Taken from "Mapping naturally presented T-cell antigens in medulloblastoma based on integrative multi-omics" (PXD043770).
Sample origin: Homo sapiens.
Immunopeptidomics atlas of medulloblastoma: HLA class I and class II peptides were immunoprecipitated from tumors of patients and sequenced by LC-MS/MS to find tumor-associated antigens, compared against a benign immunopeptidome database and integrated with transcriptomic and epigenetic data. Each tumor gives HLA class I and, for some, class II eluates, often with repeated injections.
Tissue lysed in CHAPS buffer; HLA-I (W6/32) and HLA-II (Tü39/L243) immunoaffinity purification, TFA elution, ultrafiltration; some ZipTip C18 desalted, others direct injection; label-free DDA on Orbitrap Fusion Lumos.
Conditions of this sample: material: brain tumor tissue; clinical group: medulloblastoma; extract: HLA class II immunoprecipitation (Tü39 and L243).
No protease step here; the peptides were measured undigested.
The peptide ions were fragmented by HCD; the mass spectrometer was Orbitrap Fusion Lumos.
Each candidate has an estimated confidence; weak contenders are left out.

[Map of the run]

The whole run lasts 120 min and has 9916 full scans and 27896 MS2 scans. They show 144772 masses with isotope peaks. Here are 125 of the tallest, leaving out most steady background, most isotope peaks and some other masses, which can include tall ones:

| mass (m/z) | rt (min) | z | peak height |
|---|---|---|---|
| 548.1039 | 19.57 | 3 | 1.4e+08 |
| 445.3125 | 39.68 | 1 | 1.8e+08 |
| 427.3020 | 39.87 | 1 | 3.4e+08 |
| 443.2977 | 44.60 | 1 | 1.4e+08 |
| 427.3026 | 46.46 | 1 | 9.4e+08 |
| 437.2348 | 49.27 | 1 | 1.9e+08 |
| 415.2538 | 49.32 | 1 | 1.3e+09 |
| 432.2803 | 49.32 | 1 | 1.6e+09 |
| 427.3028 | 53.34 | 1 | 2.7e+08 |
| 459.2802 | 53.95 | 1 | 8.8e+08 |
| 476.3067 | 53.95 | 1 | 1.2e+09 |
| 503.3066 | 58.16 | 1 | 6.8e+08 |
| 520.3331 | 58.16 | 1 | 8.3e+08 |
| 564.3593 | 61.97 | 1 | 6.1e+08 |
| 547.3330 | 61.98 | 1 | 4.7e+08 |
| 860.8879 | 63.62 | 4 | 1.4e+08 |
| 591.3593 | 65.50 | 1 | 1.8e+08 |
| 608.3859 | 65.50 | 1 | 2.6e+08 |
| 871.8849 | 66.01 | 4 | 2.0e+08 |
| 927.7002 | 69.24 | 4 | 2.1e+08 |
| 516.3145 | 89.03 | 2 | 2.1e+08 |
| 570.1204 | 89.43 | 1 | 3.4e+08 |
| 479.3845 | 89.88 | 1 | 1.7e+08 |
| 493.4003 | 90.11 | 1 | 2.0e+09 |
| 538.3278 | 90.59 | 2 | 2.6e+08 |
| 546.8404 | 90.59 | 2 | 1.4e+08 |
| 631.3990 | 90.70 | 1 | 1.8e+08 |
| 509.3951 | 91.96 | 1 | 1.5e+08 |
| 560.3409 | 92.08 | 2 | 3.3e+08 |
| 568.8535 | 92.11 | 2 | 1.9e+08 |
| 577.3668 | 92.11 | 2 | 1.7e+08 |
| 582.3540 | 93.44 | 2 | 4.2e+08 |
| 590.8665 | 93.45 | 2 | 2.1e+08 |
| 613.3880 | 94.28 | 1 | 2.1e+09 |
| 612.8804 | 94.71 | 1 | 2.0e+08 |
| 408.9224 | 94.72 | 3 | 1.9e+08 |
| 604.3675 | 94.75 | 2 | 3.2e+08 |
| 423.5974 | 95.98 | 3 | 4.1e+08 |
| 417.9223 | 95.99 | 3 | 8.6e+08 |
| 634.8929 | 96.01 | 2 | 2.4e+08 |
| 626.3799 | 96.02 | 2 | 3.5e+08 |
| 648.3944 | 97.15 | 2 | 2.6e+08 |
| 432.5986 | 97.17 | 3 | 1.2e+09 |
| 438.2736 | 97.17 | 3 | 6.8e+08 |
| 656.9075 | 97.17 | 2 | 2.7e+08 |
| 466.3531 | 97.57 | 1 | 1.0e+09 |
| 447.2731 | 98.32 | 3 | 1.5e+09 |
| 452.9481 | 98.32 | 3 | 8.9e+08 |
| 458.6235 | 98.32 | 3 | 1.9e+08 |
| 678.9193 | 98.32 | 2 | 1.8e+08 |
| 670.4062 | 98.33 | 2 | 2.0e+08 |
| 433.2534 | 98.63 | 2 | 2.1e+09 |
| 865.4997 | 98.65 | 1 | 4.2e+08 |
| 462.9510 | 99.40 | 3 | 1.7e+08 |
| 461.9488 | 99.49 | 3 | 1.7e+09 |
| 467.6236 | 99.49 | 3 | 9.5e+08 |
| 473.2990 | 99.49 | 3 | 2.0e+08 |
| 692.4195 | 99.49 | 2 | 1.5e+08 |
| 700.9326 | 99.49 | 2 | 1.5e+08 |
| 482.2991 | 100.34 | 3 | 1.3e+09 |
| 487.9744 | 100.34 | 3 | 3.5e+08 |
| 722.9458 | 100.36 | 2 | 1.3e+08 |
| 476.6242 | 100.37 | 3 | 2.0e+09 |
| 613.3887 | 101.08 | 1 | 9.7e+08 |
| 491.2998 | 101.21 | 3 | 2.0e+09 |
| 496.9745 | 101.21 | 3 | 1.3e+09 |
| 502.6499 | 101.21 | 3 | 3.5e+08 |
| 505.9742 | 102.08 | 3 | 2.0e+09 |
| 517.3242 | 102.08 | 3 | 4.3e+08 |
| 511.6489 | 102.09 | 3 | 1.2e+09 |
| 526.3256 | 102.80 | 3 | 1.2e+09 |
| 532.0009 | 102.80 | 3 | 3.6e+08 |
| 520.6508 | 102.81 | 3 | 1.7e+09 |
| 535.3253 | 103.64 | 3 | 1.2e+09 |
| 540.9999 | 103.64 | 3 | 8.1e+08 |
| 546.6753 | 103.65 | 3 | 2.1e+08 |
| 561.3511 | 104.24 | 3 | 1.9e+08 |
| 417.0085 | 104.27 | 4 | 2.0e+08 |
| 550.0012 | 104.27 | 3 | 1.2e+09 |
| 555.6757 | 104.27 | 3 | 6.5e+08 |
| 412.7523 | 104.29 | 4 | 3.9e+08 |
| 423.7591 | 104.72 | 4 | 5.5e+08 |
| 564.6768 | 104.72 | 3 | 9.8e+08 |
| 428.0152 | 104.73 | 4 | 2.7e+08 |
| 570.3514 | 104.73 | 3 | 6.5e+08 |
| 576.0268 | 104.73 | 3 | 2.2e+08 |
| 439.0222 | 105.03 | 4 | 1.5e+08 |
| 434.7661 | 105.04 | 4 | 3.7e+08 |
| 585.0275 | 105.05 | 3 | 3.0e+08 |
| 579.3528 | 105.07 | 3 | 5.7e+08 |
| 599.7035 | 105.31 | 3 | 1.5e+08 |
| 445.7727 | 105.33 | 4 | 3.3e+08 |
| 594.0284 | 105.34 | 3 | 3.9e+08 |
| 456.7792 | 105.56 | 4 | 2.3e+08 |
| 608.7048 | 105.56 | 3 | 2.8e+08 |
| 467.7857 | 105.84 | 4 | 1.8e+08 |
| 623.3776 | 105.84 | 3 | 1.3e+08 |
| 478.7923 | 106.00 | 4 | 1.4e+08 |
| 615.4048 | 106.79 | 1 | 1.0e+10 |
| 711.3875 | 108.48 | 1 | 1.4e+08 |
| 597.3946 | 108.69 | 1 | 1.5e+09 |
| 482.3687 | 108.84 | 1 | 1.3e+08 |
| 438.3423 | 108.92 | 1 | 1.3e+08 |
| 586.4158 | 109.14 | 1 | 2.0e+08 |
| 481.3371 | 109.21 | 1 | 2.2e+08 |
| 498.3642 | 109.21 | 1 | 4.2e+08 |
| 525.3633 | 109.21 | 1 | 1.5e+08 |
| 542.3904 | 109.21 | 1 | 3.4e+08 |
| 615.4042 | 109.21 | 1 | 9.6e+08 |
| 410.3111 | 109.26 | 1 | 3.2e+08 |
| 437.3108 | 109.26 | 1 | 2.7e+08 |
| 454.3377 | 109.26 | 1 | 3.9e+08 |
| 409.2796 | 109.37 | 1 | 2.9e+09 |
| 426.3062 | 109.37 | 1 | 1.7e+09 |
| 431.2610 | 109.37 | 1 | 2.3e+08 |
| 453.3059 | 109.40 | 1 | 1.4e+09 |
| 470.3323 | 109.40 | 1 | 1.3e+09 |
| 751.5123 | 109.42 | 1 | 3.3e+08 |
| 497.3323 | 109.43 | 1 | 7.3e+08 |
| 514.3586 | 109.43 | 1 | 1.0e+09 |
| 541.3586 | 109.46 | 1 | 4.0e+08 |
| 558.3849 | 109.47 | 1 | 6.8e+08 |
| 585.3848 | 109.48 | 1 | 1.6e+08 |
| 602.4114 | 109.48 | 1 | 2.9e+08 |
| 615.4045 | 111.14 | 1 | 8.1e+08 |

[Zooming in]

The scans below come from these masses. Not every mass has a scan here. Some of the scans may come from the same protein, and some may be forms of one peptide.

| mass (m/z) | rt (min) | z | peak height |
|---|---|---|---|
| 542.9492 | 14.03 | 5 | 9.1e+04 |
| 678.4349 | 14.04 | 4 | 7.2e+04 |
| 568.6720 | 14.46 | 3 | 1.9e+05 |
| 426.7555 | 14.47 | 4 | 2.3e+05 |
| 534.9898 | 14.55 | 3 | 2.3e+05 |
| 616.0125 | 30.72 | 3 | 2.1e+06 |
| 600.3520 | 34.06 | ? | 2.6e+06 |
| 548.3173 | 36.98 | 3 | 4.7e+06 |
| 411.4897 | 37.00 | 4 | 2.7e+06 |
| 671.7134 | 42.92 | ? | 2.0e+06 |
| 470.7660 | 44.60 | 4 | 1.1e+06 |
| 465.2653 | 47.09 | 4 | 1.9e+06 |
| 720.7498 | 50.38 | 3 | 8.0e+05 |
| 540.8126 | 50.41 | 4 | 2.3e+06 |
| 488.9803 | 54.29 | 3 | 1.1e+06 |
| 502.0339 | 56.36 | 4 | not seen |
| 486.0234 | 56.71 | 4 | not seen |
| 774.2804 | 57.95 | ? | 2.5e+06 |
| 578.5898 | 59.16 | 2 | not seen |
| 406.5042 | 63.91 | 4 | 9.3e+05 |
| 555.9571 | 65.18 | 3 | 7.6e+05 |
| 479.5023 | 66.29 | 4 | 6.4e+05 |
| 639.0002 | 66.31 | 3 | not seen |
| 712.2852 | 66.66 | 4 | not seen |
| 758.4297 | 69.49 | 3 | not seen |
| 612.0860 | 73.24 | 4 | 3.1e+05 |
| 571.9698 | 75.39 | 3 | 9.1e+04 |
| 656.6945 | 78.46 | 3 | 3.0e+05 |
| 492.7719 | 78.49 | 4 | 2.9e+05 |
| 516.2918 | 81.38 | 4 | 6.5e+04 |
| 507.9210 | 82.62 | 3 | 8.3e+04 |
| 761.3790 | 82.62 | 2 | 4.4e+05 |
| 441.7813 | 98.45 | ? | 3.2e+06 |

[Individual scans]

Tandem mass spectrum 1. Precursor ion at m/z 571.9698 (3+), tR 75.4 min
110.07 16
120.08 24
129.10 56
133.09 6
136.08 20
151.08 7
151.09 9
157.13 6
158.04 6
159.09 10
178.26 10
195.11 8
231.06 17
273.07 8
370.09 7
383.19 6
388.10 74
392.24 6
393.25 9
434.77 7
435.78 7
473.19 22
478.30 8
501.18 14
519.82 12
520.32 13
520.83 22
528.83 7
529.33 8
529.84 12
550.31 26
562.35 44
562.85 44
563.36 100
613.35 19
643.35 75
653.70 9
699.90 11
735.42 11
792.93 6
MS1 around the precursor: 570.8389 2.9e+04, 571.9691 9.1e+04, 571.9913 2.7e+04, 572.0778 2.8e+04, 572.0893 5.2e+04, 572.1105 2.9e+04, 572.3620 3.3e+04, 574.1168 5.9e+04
Ions assigned: y9++ 550.31, y10++ +W 643.35, y11++ +I 699.90, y12++ +A 735.42, y13++ +D 792.93, y1-H2O 129.10, imm. W 159.09
Suggested sequence: EDAIWNLLRQAQEK (probable, 90%)
Protein: Lactotransferrin (LTF, P02788)

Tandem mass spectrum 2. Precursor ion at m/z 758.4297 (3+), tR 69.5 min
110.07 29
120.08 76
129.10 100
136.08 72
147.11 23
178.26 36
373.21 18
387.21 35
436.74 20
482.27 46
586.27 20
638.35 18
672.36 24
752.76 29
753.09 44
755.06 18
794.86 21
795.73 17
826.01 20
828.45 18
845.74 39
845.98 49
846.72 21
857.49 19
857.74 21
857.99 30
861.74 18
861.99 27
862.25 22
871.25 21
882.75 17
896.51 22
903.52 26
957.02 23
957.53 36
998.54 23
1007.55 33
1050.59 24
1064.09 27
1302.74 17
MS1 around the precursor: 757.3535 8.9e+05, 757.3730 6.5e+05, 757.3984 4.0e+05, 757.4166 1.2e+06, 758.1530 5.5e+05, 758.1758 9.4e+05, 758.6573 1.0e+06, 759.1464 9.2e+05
Ions assigned: y1 +K 147.11, y11 1302.74, y16++ 896.51, b4 482.27, b7++ +PGH 387.21, b8++ +V 436.74, b17++ 957.02, b18++ +T 1007.55, b19++ +L 1064.09, y1-H2O 129.10, b18-H2O++ 998.54, p-NH3+++ 752.76, imm. H 110.07, b17++ isotope 957.53
Suggested sequence: LPRDPGHVVEQLSRSLQTLK (probable, 90%)
Protein: Neuronal pentraxin-2 (NPTX2, P47972)

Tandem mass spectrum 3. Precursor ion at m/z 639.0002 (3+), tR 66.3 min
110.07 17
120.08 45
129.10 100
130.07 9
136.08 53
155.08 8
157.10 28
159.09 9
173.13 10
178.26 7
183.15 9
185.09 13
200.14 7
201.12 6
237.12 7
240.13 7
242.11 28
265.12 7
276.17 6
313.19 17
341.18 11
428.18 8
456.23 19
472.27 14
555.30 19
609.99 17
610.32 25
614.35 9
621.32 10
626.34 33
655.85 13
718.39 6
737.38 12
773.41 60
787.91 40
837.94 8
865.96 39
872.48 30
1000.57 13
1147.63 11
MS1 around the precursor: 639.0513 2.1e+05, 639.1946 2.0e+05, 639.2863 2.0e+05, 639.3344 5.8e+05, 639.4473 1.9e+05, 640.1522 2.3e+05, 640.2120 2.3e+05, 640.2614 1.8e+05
Ions assigned: y4 456.23, y5 +V 555.30, y6 +A 626.34, y7 +F 773.41, y8 +V 872.48, y9 +K 1000.57, y10 +F 1147.63, y11++ +Y 655.85, y12++ +Y 737.38, y13++ +T 787.91, y15++ +GV 865.96, y16+++ +P 609.99, b2 +SP 185.09, b3 +G 242.11, b4 +V 341.18, a2 157.10, a4 313.19, internal PG 155.08, internal VT-CO 173.13, internal VT 201.12, internal TY-CO 237.12, internal TY 265.12, internal FK 276.17, internal TYY 428.18, imm. H 110.07, imm. F 120.08, imm. Y 136.08, y16+++ isotope 610.32
Suggested sequence: SPGVTYYFKVFAVSHGR (confident, 99%)
Protein: Fibronectin (FN1, P02751)

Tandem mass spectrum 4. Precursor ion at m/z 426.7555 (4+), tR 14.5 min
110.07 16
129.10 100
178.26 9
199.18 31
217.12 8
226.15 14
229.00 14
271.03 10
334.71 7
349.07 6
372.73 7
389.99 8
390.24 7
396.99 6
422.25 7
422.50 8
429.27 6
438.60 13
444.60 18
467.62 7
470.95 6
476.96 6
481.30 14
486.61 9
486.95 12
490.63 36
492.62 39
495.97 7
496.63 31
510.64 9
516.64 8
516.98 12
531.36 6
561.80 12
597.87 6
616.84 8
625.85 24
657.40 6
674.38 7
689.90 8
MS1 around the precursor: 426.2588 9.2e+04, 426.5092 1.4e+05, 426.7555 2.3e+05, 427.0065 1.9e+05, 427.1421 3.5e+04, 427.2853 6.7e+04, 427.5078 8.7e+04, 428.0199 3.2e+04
Ions assigned: y2 +PT 217.12, y6 674.38, y12+++ 470.95, y13+++ +H 516.64, b12+++ 467.62, b13+++ +S 496.63, a2 129.10, p-H2O++++ 422.25, imm. H 110.07, p-H2O++++ isotope 422.50, y13+++ isotope 516.98
Suggested sequence: GVHSHKKKKIRTSPT (probable, 90%)
Protein: Large ribosomal subunit protein uL23 (RPL23A, P62750)

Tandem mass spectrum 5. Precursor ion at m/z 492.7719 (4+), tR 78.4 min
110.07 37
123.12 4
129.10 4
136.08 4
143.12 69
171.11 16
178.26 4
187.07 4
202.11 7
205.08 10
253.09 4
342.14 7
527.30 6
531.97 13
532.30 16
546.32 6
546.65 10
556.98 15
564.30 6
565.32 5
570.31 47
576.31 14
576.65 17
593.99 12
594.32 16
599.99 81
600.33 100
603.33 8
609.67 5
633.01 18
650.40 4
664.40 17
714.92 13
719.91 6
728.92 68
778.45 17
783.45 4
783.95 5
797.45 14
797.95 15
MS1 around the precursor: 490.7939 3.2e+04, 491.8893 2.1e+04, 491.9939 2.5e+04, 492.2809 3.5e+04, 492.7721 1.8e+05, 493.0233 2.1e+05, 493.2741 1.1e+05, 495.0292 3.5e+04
Ions assigned: y2 +DA 205.08, y3 +H 342.14, y14+++ 556.98, y15+++ +E 599.99, y16+++ +V 633.01, b2 +AV 171.11, y2-H2O 187.07, a2 143.12, imm. H 110.07, imm. Y 136.08, y15+++ isotope 600.33
Suggested sequence: AVEYIRALQRLLAEHDA (probable, 90%)
Protein: Achaete-scute homolog 2 (ASCL2, Q99929)

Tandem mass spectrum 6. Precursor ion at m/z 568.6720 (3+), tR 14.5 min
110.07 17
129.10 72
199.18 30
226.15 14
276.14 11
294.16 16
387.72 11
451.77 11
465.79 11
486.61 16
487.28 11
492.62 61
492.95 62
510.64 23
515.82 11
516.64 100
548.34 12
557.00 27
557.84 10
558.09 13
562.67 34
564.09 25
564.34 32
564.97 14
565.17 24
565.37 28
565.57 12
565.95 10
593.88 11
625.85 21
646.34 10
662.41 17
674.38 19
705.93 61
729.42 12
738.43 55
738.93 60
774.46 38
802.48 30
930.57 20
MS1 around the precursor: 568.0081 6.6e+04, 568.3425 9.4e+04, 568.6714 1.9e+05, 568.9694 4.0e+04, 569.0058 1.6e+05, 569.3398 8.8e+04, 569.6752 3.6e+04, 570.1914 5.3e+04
Ions assigned: y6 674.38, y7 +K 802.48, y8 +K 930.57, y8++ 465.79, y10++ +KK 593.88, y11++ +H 662.41, y12++ +S 705.93, y13++ +H 774.46, y13+++ 516.64, b3 +GVH 294.16, b6 +SHK 646.34, b7++ +K 387.72, b8++ +K 451.77, b9++ +K 515.82, b3-H2O 276.14, a2 129.10, p-H2O+++ 562.67, imm. H 110.07
Suggested sequence: GVHSHKKKKIRTSPT (confident, 99%)
Protein: Large ribosomal subunit protein uL23 (RPL23A, P62750)

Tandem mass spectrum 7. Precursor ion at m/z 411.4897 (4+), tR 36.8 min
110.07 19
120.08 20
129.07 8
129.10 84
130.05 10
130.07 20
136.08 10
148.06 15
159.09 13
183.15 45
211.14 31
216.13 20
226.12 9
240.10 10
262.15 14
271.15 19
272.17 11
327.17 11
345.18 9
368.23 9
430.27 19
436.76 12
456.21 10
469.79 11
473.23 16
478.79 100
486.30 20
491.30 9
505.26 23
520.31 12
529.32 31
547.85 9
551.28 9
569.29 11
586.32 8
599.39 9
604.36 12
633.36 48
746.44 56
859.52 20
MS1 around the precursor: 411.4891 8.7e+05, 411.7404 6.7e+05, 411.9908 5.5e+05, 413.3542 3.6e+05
Ions assigned: y1 +E 148.06, y5 505.26, y6 +K 633.36, y7 +I 746.44, y8 +L 859.52, y8++ 430.27, y9++ +P 478.79, y10++ +T 529.32, b2 +SK 216.13, b3 +E 345.18, b4 +Q 473.23, b5 +L 586.32, y1-H2O 130.05, y9-H2O++ 469.79, y10-H2O++ 520.31, b3-H2O 327.17, b4-NH3 456.21, b5-NH3 569.29, internal AG 129.07, internal PL-CO 183.15, internal PL 211.14
Suggested sequence: SKEQLTPLIKKAGTE (confident, 99%)
Protein: Apolipoprotein A-II (APOA2, P02652)

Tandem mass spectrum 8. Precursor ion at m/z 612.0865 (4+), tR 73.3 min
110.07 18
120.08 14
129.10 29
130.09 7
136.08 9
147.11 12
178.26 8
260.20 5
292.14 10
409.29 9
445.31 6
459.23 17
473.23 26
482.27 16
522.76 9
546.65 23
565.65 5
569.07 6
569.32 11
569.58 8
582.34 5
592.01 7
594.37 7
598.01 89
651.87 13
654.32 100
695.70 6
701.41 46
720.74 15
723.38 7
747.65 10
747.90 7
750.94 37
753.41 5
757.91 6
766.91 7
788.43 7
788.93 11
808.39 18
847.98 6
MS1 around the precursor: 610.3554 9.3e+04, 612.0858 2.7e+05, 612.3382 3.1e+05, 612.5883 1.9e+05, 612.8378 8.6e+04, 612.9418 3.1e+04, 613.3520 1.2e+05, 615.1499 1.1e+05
Compared with scan 2, the neutral mass is about 172.05 Da heavier. Recurring here: scan 2's y1. Shifted by that mass, divided by the ion's charge: scan 2's b4 to 654.32 (b6 here), b7++ to 473.23 (b9++ here), b8++ to 522.76 (b10++ here).
Ions assigned: y1 +K 147.11, y2 +L 260.20, y11++ 651.87, y12++ +V 701.41, y13++ +V 750.94, y14+++ +H 546.65, y15++ +G 847.98, y15+++ 565.65, y16+++ +P 598.01, y19+++ +PRD 720.74, y20++++ +L 569.07, b6 654.32, b8 +PG 808.39, b9++ +H 473.23, b10++ +V 522.76, b19+++ 695.70, y1-H2O 129.10, y1-NH3 130.09, internal PGH 292.14, internal DLPR 482.27, imm. H 110.07, y20++++ isotope 569.32, y20++++ 2nd isotope 569.58
Suggested sequence: GDLPRDPGHVVEQLSRSLQTLK (probable, 90%)
Protein: Neuronal pentraxin-2 (NPTX2, P47972)

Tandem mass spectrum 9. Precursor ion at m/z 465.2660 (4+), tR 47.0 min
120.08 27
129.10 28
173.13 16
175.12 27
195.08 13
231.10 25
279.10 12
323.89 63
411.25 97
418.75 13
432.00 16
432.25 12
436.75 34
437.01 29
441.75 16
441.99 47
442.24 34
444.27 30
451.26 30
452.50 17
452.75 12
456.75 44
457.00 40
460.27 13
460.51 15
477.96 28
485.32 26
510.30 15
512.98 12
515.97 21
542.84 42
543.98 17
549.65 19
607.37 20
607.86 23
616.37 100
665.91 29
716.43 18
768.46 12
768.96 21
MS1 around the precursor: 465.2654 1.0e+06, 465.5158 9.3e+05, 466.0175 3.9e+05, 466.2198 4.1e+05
Ions assigned: y1 +R 175.12, y8++ 485.32, y8+++ 323.89, y9++ +D 542.84, y10++ +F 616.37, y10+++ 411.25, y11++ +V 665.91, y11+++ 444.27, y12++ +T 716.43, y12+++ 477.96, y13+++ +N 515.97, y14+++ +T 549.65, y15++++ +P 436.75, y10-H2O++ 607.37, y10-NH3++ 607.86, b2-NH3 195.08, imm. F 120.08, y15++++ isotope 437.01
Suggested sequence: NPTNTVFDAKRLIGRR (confident, 99%)
Protein: Heat shock cognate 71 kDa protein (HSPA8, P11142)

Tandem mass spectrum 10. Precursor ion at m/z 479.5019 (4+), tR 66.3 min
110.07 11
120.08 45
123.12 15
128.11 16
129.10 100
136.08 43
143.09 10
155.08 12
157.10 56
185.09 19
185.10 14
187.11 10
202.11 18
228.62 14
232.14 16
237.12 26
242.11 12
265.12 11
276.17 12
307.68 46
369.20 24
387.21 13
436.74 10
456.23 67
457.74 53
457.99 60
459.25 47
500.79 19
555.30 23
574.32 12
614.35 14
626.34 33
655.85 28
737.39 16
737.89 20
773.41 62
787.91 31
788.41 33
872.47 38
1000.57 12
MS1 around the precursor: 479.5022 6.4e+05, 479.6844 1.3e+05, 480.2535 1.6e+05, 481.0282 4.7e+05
The same neutral mass as scan 3, in a different charge state and at about the same time. Recurring here: that scan's y5, y6, y7, y8, y9, y11++, y12++ and y13++.
Ions assigned: y2 +GR 232.14, y3 +H 369.20, y3++ 185.10, y4 +S 456.23, y4++ 228.62, y5 +V 555.30, y6 +A 626.34, y7 +F 773.41, y7++ 387.21, y8 +V 872.47, y8++ 436.74, y9 +K 1000.57, y9++ 500.79, y10++ +F 574.32, y11++ +Y 655.85, y12++ +Y 737.39, y13++ +T 787.91, y16++++ +PGV 457.74, b2 +SP 185.09, b3 +G 242.11, a2 157.10, internal PG 155.08, internal VS 187.11, internal TY-CO 237.12, internal TY 265.12, internal FK 276.17, imm. H 110.07, imm. F 120.08, imm. Y 136.08, y16++++ isotope 457.99, y12++ isotope 737.89, y13++ isotope 788.41
Suggested sequence: SPGVTYYFKVFAVSHGR (confident, 99%)
Protein: Fibronectin (FN1, P02751)

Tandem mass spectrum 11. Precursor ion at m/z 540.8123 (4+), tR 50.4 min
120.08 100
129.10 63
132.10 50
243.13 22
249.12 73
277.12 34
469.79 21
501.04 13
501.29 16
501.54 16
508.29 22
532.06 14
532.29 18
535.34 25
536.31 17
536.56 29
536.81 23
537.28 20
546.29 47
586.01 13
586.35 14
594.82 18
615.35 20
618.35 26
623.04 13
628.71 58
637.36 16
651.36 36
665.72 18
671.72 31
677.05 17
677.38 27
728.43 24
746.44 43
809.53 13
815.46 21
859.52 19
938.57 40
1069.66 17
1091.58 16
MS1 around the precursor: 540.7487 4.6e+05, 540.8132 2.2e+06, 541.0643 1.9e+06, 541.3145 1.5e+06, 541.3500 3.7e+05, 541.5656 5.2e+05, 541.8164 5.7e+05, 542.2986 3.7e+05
Ions assigned: y1 +L 132.10, y6 618.35, y7 +K 746.44, y8 +I 859.52, y10 +PL 1069.66, y10++ 535.34, y16+++ 586.01, y17+++ +K 628.71, y18+++ +E 671.72, b2 +FE 277.12, b9 1091.58, b9++ 546.29, b10++ +P 594.82, b11++ +L 651.36, b18+++ 677.05, y2-H2O 243.13, y7-H2O 728.43, b9-H2O++ 537.28, a2 249.12, p-H2O++++ 536.31, p-NH3++++ 536.56, imm. F 120.08, p-NH3++++ isotope 536.81, b18+++ isotope 677.38
Suggested sequence: FEKSKEQLTPLIKKAGTEL (confident, 99%)
Protein: Apolipoprotein A-II (APOA2, P02652)

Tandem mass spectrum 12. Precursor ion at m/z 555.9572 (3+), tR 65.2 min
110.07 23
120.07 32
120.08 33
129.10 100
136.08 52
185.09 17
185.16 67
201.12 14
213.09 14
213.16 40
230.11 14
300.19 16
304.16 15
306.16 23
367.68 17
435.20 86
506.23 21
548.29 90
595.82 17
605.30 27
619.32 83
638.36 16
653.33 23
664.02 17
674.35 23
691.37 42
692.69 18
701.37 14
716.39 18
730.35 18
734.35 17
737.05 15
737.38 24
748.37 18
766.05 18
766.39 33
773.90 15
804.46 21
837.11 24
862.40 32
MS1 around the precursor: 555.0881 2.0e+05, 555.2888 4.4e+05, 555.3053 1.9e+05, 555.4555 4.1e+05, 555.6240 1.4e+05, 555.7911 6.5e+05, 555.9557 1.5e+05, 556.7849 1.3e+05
Ions assigned: y1 +T 120.07, y6 691.37, y7 +L 804.46, b2 +DP 213.09, b5 +GHV 506.23, b6 +V 605.30, b7 +E 734.35, b7++ 367.68, b8 +Q 862.40, b12++ 653.33, b14++ +LQ 773.90, y2-H2O 230.11, y6-NH3 674.35, b13-NH3++ 701.37, a2 185.09, internal PGHVVE 619.32, imm. H 110.07
Suggested sequence: DPGHVVEQLSRSLQT (confident, 99%)
Protein: Neuronal pentraxin-2 (NPTX2, P47972)

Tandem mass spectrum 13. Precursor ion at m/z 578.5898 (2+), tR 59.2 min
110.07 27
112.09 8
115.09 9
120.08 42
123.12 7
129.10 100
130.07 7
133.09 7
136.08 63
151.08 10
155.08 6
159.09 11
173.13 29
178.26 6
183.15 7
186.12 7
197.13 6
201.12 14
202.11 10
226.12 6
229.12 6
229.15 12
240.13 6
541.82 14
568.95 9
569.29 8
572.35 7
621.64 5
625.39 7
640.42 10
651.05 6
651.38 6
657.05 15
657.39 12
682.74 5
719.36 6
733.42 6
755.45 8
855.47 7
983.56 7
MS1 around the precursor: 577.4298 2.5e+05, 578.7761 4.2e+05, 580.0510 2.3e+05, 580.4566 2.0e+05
Ions assigned: nothing assigned
Suggested sequence: unassigned

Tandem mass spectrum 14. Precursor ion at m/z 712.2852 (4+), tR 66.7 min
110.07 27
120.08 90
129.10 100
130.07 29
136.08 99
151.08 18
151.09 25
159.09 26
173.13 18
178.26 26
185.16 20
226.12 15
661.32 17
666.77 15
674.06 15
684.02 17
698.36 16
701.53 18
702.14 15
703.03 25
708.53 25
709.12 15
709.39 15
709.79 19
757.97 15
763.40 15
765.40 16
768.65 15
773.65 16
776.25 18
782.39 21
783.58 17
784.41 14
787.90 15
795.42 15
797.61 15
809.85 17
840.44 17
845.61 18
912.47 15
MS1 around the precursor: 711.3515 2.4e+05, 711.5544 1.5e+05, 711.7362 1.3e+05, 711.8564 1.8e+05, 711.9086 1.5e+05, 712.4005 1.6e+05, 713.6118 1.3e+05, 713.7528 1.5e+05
Ions assigned: nothing assigned
Suggested sequence: unassigned

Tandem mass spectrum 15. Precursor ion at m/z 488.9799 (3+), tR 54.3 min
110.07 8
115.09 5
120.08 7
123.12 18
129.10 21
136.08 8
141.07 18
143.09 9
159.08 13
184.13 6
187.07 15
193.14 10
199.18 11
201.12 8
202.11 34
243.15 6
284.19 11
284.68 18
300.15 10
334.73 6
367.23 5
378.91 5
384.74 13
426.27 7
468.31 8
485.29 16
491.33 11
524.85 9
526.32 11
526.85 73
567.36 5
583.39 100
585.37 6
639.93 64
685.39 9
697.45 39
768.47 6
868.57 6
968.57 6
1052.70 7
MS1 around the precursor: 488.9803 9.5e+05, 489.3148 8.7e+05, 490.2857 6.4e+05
Ions assigned: y8 868.57, y9++ +L 491.33, y10 +A 1052.70, y10++ 526.85, y11++ +I 583.39, y12++ +I 639.93, y13++ +D 697.45, b2 +AD 187.07, b3 +I 300.15, y4-H2O 367.23, y8-NH3++ 426.27, a2 159.08
Suggested sequence: ADIIALARKKGPLV (probable, 90%)
Protein: Dihydropyrimidinase-related protein 1 (CRMP1, Q14194)

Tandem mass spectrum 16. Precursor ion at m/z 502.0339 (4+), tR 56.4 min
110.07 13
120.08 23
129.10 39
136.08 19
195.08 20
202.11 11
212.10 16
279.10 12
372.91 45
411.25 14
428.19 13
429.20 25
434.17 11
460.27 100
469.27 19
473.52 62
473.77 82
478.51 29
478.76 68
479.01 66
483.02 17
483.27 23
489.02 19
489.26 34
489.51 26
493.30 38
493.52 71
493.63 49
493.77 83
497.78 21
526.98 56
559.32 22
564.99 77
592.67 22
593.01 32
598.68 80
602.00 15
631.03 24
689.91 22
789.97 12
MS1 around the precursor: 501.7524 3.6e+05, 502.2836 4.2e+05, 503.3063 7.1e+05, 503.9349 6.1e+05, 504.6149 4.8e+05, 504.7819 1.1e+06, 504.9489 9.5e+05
Relative to scan 9, the neutral mass is about 147.07 Da heavier. Shifted by that mass, divided by the ion's charge: that scan's y8+++ to 372.91 (y9+++ here), y10++ to 689.91 (y11++ here), y10+++ to 460.27 (y11+++ here), y11+++ to 493.30 (y12+++ here), y12++ to 789.97 (y13++ here).
Ions assigned: y9+++ 372.91, y10+++ +D 411.25, y11++ +F 689.91, y11+++ 460.27, y12+++ +V 493.30, y13++ +T 789.97, y13+++ 526.98, y14+++ +N 564.99, y15+++ +T 598.68, y16+++ +P 631.03, y16++++ 473.52, b2 +NP 212.10, b2-NH3 195.08, p-NH3++++ 497.78, imm. F 120.08, y16++++ isotope 473.77, y12+++ isotope 493.63
Suggested sequence: NPTNTVFDAKRLIGRRF (confident, 99%)
Protein: Heat shock cognate 71 kDa protein (HSPA8, P11142)

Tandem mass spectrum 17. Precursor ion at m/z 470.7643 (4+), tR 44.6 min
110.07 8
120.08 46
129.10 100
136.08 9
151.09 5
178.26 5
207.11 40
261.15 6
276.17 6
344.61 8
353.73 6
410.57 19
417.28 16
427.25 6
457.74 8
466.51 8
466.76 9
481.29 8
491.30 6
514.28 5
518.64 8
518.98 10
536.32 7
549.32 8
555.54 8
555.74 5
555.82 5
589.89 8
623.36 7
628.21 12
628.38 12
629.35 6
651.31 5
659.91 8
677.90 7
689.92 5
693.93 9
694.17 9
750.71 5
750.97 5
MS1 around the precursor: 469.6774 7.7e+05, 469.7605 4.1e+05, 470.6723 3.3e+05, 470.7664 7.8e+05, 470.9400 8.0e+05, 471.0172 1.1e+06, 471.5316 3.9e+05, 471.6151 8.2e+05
Ions assigned: y2 +KN 261.15, y4 +FK 536.32, y5 +S 623.36, y8++ +SGF 457.74, y9++ +L 514.28, y14+++ 549.32, b4 491.30, b7++ +SFK 427.25, b10++ +LSG 555.82, b11++ +F 629.35, a2 207.11, p-NH3++++ 466.51, imm. F 120.08, p-NH3++++ isotope 466.76
Suggested sequence: SFKKSFKLSGFSFKKN (confident, 99%)
Protein: Myristoylated alanine-rich C-kinase substrate (MARCKS, P29966)

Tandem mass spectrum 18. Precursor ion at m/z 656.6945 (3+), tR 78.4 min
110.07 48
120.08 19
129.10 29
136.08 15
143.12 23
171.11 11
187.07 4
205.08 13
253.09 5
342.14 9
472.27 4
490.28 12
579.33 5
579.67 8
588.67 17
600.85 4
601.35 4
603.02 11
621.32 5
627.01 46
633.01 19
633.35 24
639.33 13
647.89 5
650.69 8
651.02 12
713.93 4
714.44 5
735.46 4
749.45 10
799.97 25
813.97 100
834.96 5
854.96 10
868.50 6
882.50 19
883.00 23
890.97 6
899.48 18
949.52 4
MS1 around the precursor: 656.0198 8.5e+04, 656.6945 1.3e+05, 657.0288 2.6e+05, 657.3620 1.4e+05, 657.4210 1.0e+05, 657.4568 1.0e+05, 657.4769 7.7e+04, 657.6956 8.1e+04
Same neutral mass as scan 5, at another charge and at about the same time. Shared peaks include that scan's b2, y2, y3 and y16+++.
Ions assigned: y2 +DA 205.08, y3 +H 342.14, y14++ 834.96, y15++ +E 899.48, y16+++ +V 633.01, b2 +AV 171.11, b10++ 600.85, b12++ +LL 713.93, b13++ +A 749.45, b14++ +E 813.97, b15++ +H 882.50, y2-H2O 187.07, y15-NH3++ 890.97, a2 143.12, p-H2O+++ 650.69, p-NH3+++ 651.02, internal HD 253.09, imm. H 110.07, imm. Y 136.08, b10++ isotope 601.35, y16+++ isotope 633.35, b12++ isotope 714.44, b15++ isotope 883.00
Suggested sequence: AVEYIRALQRLLAEHDA (probable, 90%)
Protein: Achaete-scute homolog 2 (ASCL2, Q99929)

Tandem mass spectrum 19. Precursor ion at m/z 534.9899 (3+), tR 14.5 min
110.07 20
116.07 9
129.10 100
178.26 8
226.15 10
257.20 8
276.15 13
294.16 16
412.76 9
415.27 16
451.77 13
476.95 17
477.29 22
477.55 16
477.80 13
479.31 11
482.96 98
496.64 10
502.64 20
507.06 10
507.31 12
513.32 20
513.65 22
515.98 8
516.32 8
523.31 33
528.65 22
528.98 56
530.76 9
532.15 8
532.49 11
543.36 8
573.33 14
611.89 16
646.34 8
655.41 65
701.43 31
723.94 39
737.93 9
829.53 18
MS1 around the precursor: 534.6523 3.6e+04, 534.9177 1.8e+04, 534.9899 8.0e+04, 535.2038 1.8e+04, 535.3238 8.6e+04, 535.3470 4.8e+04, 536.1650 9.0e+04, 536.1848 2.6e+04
Relative to scan 4, this peptide measures about 101.05 Da lighter. Moved by the same mass, divided by the ion's charge: that scan's y2 to 116.07 (y1 here), y6 to 573.33 (y5 here), y13+++ to 482.96 (y12+++ here).
Ions assigned: y1 +P 116.07, y5 573.33, y6 +K 701.43, y7 +K 829.53, y7++ 415.27, y8++ +K 479.31, y9++ +K 543.36, y10++ +H 611.89, y11++ +S 655.41, y12++ +H 723.94, y12+++ 482.96, y13+++ +V 515.98, b3 +GVH 294.16, b6 +SHK 646.34, b8++ +KK 451.77, b3-H2O 276.15, a2 129.10, p-H2O+++ 528.98, internal KK 257.20, imm. H 110.07, y13+++ isotope 516.32
Suggested sequence: GVHSHKKKKIRTSP (confident, 99%)
Protein: Large ribosomal subunit protein uL23 (RPL23A, P62750)

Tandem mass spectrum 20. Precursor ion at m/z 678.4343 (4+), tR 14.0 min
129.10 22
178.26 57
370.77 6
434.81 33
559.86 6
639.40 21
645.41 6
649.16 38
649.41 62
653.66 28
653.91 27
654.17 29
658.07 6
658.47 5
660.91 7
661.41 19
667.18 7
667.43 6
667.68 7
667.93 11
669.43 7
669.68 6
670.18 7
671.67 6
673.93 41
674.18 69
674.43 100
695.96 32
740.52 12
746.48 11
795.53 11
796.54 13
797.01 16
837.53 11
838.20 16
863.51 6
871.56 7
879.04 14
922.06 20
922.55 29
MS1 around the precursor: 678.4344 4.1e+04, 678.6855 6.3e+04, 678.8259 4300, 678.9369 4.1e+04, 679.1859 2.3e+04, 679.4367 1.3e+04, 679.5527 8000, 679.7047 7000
Ions assigned: y5 658.47, y6 +H 795.53, y11++ 695.96, y12++ +T 746.48, y13++ +T 797.01, y15++ +SY 922.06, b6 740.52, b6++ 370.77, b7++ +K 434.81, b9++ +SY 559.86, b11++ +TT 660.91, b14++ +PKK 837.53, b16+++ +NK 639.40, p-H2O++++ 673.93, p-NH3++++ 674.18, p-NH3++++ isotope 674.43, y15++ isotope 922.55
Suggested sequence: AKKRKKKSYTTPKKNKHKRKKV (probable, 90%)
Protein: Ubiquitin-ribosomal protein eS31 fusion protein (RPS27A, P62979)

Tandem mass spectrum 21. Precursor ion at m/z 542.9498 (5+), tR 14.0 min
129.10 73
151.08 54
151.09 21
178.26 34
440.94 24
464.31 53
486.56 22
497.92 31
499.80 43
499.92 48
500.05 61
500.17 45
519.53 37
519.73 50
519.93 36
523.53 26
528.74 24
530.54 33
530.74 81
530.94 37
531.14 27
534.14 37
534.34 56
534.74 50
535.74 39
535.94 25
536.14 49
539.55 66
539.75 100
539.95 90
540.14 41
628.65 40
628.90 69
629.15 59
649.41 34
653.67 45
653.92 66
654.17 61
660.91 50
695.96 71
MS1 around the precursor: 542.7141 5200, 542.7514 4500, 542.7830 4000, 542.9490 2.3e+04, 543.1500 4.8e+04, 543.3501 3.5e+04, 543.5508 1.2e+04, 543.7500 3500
Ions assigned: y11++ 695.96, y11+++ 464.31, b11++ 660.91, b11+++ 440.94, p-NH3^5 539.55, p-NH3^5 isotope 539.75, p-NH3^5 2nd isotope 539.95, p-NH3^5 3rd isotope 540.14
Suggested sequence: AKKRKKKSYTTPKKNKHKRKKV (possible, 60%); else something unlisted (possible, 40%)
Protein: Ubiquitin-ribosomal protein eS31 fusion protein (RPS27A, P62979), if the peptide is right

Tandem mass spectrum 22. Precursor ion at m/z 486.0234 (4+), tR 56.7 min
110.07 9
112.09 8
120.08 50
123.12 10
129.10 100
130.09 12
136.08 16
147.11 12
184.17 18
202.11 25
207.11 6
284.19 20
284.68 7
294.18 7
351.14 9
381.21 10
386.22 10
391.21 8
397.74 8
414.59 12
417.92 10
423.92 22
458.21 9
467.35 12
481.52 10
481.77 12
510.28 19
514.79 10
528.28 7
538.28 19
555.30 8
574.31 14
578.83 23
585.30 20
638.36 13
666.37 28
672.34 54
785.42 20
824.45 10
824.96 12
Ions assigned: y1 +K 147.11, y2 +F 294.18, y3 +S 381.21, y4 +F 528.28, y5 +G 585.30, y6 +S 672.34, y7 +L 785.42, y10++ +SFK 574.31, y11++ +K 638.36, b3 +RFS 391.21, b4 +F 538.28, b5 +K 666.37, b6++ +K 397.74, b8++ +SF 514.79, b9++ +K 578.83, b9+++ 386.22, b10+++ +L 423.92, b14++ 824.45, y1-H2O 129.10, y1-NH3 130.09, a4 510.28, p-H2O++++ 481.52, p-NH3++++ 481.77, imm. R-NH3 112.09, imm. F 120.08, b14++ isotope 824.96
Suggested sequence: RFSFKKSFKLSGFSFK (confident, 99%)
Protein: Myristoylated alanine-rich C-kinase substrate (MARCKS, P29966)

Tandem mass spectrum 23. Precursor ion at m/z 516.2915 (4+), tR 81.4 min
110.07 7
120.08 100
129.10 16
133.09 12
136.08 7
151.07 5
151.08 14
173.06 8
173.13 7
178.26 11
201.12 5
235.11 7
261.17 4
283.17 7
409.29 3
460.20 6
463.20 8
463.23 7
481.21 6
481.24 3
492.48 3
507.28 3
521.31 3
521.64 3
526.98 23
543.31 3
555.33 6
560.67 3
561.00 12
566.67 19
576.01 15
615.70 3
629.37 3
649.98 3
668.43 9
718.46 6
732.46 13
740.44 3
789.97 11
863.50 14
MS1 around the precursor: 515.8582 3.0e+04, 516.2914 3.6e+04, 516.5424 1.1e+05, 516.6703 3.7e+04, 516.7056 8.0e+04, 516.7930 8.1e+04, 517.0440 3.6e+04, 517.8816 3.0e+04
Ions assigned: b7 740.44, b12++ 668.43, b13++ +Q 732.46, b14++ +D 789.97, b14+++ 526.98, b15++ +F 863.50, b15+++ 576.01, y2-NH3 173.06, imm. F 120.08
Suggested sequence: GSTRIPKIQKLLQDFFNG (probable, 85%); else something unlisted (unlikely, 15%)
Protein: Heat shock cognate 71 kDa protein (HSPA8, P11142) (or a close relative)

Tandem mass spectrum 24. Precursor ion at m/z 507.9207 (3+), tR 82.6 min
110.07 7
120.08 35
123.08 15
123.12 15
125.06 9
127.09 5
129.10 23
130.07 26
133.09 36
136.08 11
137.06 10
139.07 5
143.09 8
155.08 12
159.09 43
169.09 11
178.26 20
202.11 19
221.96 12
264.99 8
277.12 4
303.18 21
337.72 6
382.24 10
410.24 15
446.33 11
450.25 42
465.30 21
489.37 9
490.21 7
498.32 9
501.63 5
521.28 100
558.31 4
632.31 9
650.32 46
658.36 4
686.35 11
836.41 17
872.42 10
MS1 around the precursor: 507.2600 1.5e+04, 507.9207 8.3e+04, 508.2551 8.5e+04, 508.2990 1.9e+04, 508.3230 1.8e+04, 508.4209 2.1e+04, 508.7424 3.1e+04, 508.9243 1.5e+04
Ions assigned: y3 +ARG 303.18, y4 +F 450.25, y5 +A 521.28, y6 +E 650.32, y7 +W 836.41, b2 +GP 155.08, b5 +VGV 410.24, b7 +FE 686.35, b8 +W 872.42, y6-H2O 632.31, a2 127.09, a5 382.24, a7 658.36, internal FE 277.12, imm. F 120.08, imm. W 159.09
Suggested sequence: GPVGVFEWEAFARG (confident, 99%)
Protein: Phosphoglycerate kinase 1 (PGK1, P00558)

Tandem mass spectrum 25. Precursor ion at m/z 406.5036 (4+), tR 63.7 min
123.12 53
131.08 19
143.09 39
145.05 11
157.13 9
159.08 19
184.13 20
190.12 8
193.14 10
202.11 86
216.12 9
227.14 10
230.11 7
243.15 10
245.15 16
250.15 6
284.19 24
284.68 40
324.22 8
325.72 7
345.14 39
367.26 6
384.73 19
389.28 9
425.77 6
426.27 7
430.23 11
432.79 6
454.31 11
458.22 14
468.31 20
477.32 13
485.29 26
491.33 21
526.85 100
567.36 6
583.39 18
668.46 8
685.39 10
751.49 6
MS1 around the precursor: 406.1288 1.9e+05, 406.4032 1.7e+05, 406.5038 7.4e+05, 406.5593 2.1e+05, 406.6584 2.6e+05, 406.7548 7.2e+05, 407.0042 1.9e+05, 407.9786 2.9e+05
Compared with scan 15, this peptide measures about 158.07 Da heavier. Shared peaks include scan 15's y9++, y10++ and y11++. Shifted by that mass: scan 15's b2 to 345.14 (b4 here), b3 to 458.22 (b5 here).
Ions assigned: y9++ 491.33, y10++ +A 526.85, y11++ +I 583.39, b2 +SA 159.08, b3 +A 230.11, b4 +D 345.14, b5 +I 458.22, y8-NH3++ 426.27, a2 131.08, a5 430.23
Suggested sequence: SAADIIALARKKGPLV (probable, 90%)
Protein: Dihydropyrimidinase-related protein 1 (CRMP1, Q14194)

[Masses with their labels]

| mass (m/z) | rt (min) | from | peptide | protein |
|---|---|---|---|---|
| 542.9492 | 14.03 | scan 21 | AKKRKKKSYTTPKKNKHKRKKV (uncertain) | RPS27A, if the peptide is right |
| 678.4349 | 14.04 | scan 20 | AKKRKKKSYTTPKKNKHKRKKV | RPS27A |
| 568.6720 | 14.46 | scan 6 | GVHSHKKKKIRTSPT | RPL23A |
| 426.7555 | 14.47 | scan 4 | GVHSHKKKKIRTSPT | RPL23A |
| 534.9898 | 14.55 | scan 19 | GVHSHKKKKIRTSP | RPL23A |
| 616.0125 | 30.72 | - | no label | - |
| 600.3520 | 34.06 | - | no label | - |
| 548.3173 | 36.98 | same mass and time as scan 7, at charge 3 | SKEQLTPLIKKAGTE | APOA2 |
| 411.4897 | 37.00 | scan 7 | SKEQLTPLIKKAGTE | APOA2 |
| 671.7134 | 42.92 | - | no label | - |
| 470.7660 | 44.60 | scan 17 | SFKKSFKLSGFSFKKN | MARCKS |
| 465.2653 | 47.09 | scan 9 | NPTNTVFDAKRLIGRR | HSPA8 |
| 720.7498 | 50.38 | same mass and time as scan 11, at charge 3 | FEKSKEQLTPLIKKAGTEL | APOA2 |
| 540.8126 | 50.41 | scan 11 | FEKSKEQLTPLIKKAGTEL | APOA2 |
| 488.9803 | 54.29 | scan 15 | ADIIALARKKGPLV | CRMP1 |
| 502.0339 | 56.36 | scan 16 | NPTNTVFDAKRLIGRRF | HSPA8 |
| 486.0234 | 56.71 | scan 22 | RFSFKKSFKLSGFSFK | MARCKS |
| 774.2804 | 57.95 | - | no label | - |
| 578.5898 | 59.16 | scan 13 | no label | - |
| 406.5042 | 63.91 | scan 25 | SAADIIALARKKGPLV | CRMP1 |
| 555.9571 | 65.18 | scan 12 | DPGHVVEQLSRSLQT | NPTX2 |
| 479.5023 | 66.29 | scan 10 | SPGVTYYFKVFAVSHGR | FN1 |
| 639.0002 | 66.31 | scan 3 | SPGVTYYFKVFAVSHGR | FN1 |
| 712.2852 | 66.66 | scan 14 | no label | - |
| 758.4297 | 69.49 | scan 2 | LPRDPGHVVEQLSRSLQTLK | NPTX2 |
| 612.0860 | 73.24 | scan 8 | GDLPRDPGHVVEQLSRSLQTLK | NPTX2 |
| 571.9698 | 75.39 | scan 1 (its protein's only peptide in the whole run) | EDAIWNLLRQAQEK | LTF (rests on one peptide) |
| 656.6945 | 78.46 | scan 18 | AVEYIRALQRLLAEHDA | ASCL2 |
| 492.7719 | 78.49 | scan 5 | AVEYIRALQRLLAEHDA | ASCL2 |
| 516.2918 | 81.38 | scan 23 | GSTRIPKIQKLLQDFFNG | HSPA8 (or a close relative) |
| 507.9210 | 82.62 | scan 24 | GPVGVFEWEAFARG | PGK1 |
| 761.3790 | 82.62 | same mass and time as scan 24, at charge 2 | GPVGVFEWEAFARG | PGK1 |
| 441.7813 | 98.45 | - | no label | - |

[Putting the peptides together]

- Scans 2, 8 and 12: 3 peptides of Neuronal pentraxin-2 (NPTX2, P47972). These scans cover residues 114-135 of its 431 residues.
- Scans 4, 6 and 19: 2 peptides of Large ribosomal subunit protein uL23 (RPL23A, P62750). These scans cover residues 31-45 of its 156 residues.
- Scans 7 and 11: 2 peptides of Apolipoprotein A-II (APOA2, P02652). These scans cover residues 65-83 of its 100 residues.
- Scans 9, 16 and 23: 3 peptides of Heat shock cognate 71 kDa protein (HSPA8, P11142). These scans cover residues 62-78 and 339-356 of its 646 residues. 1 of the peptides could also come from a close relative.
- Scans 15 and 25: 2 peptides of Dihydropyrimidinase-related protein 1 (CRMP1, Q14194). These scans cover residues 259-274 of its 572 residues.
- Scans 17 and 22: 2 peptides of Myristoylated alanine-rich C-kinase substrate (MARCKS, P29966). These scans cover residues 157-174 of its 332 residues.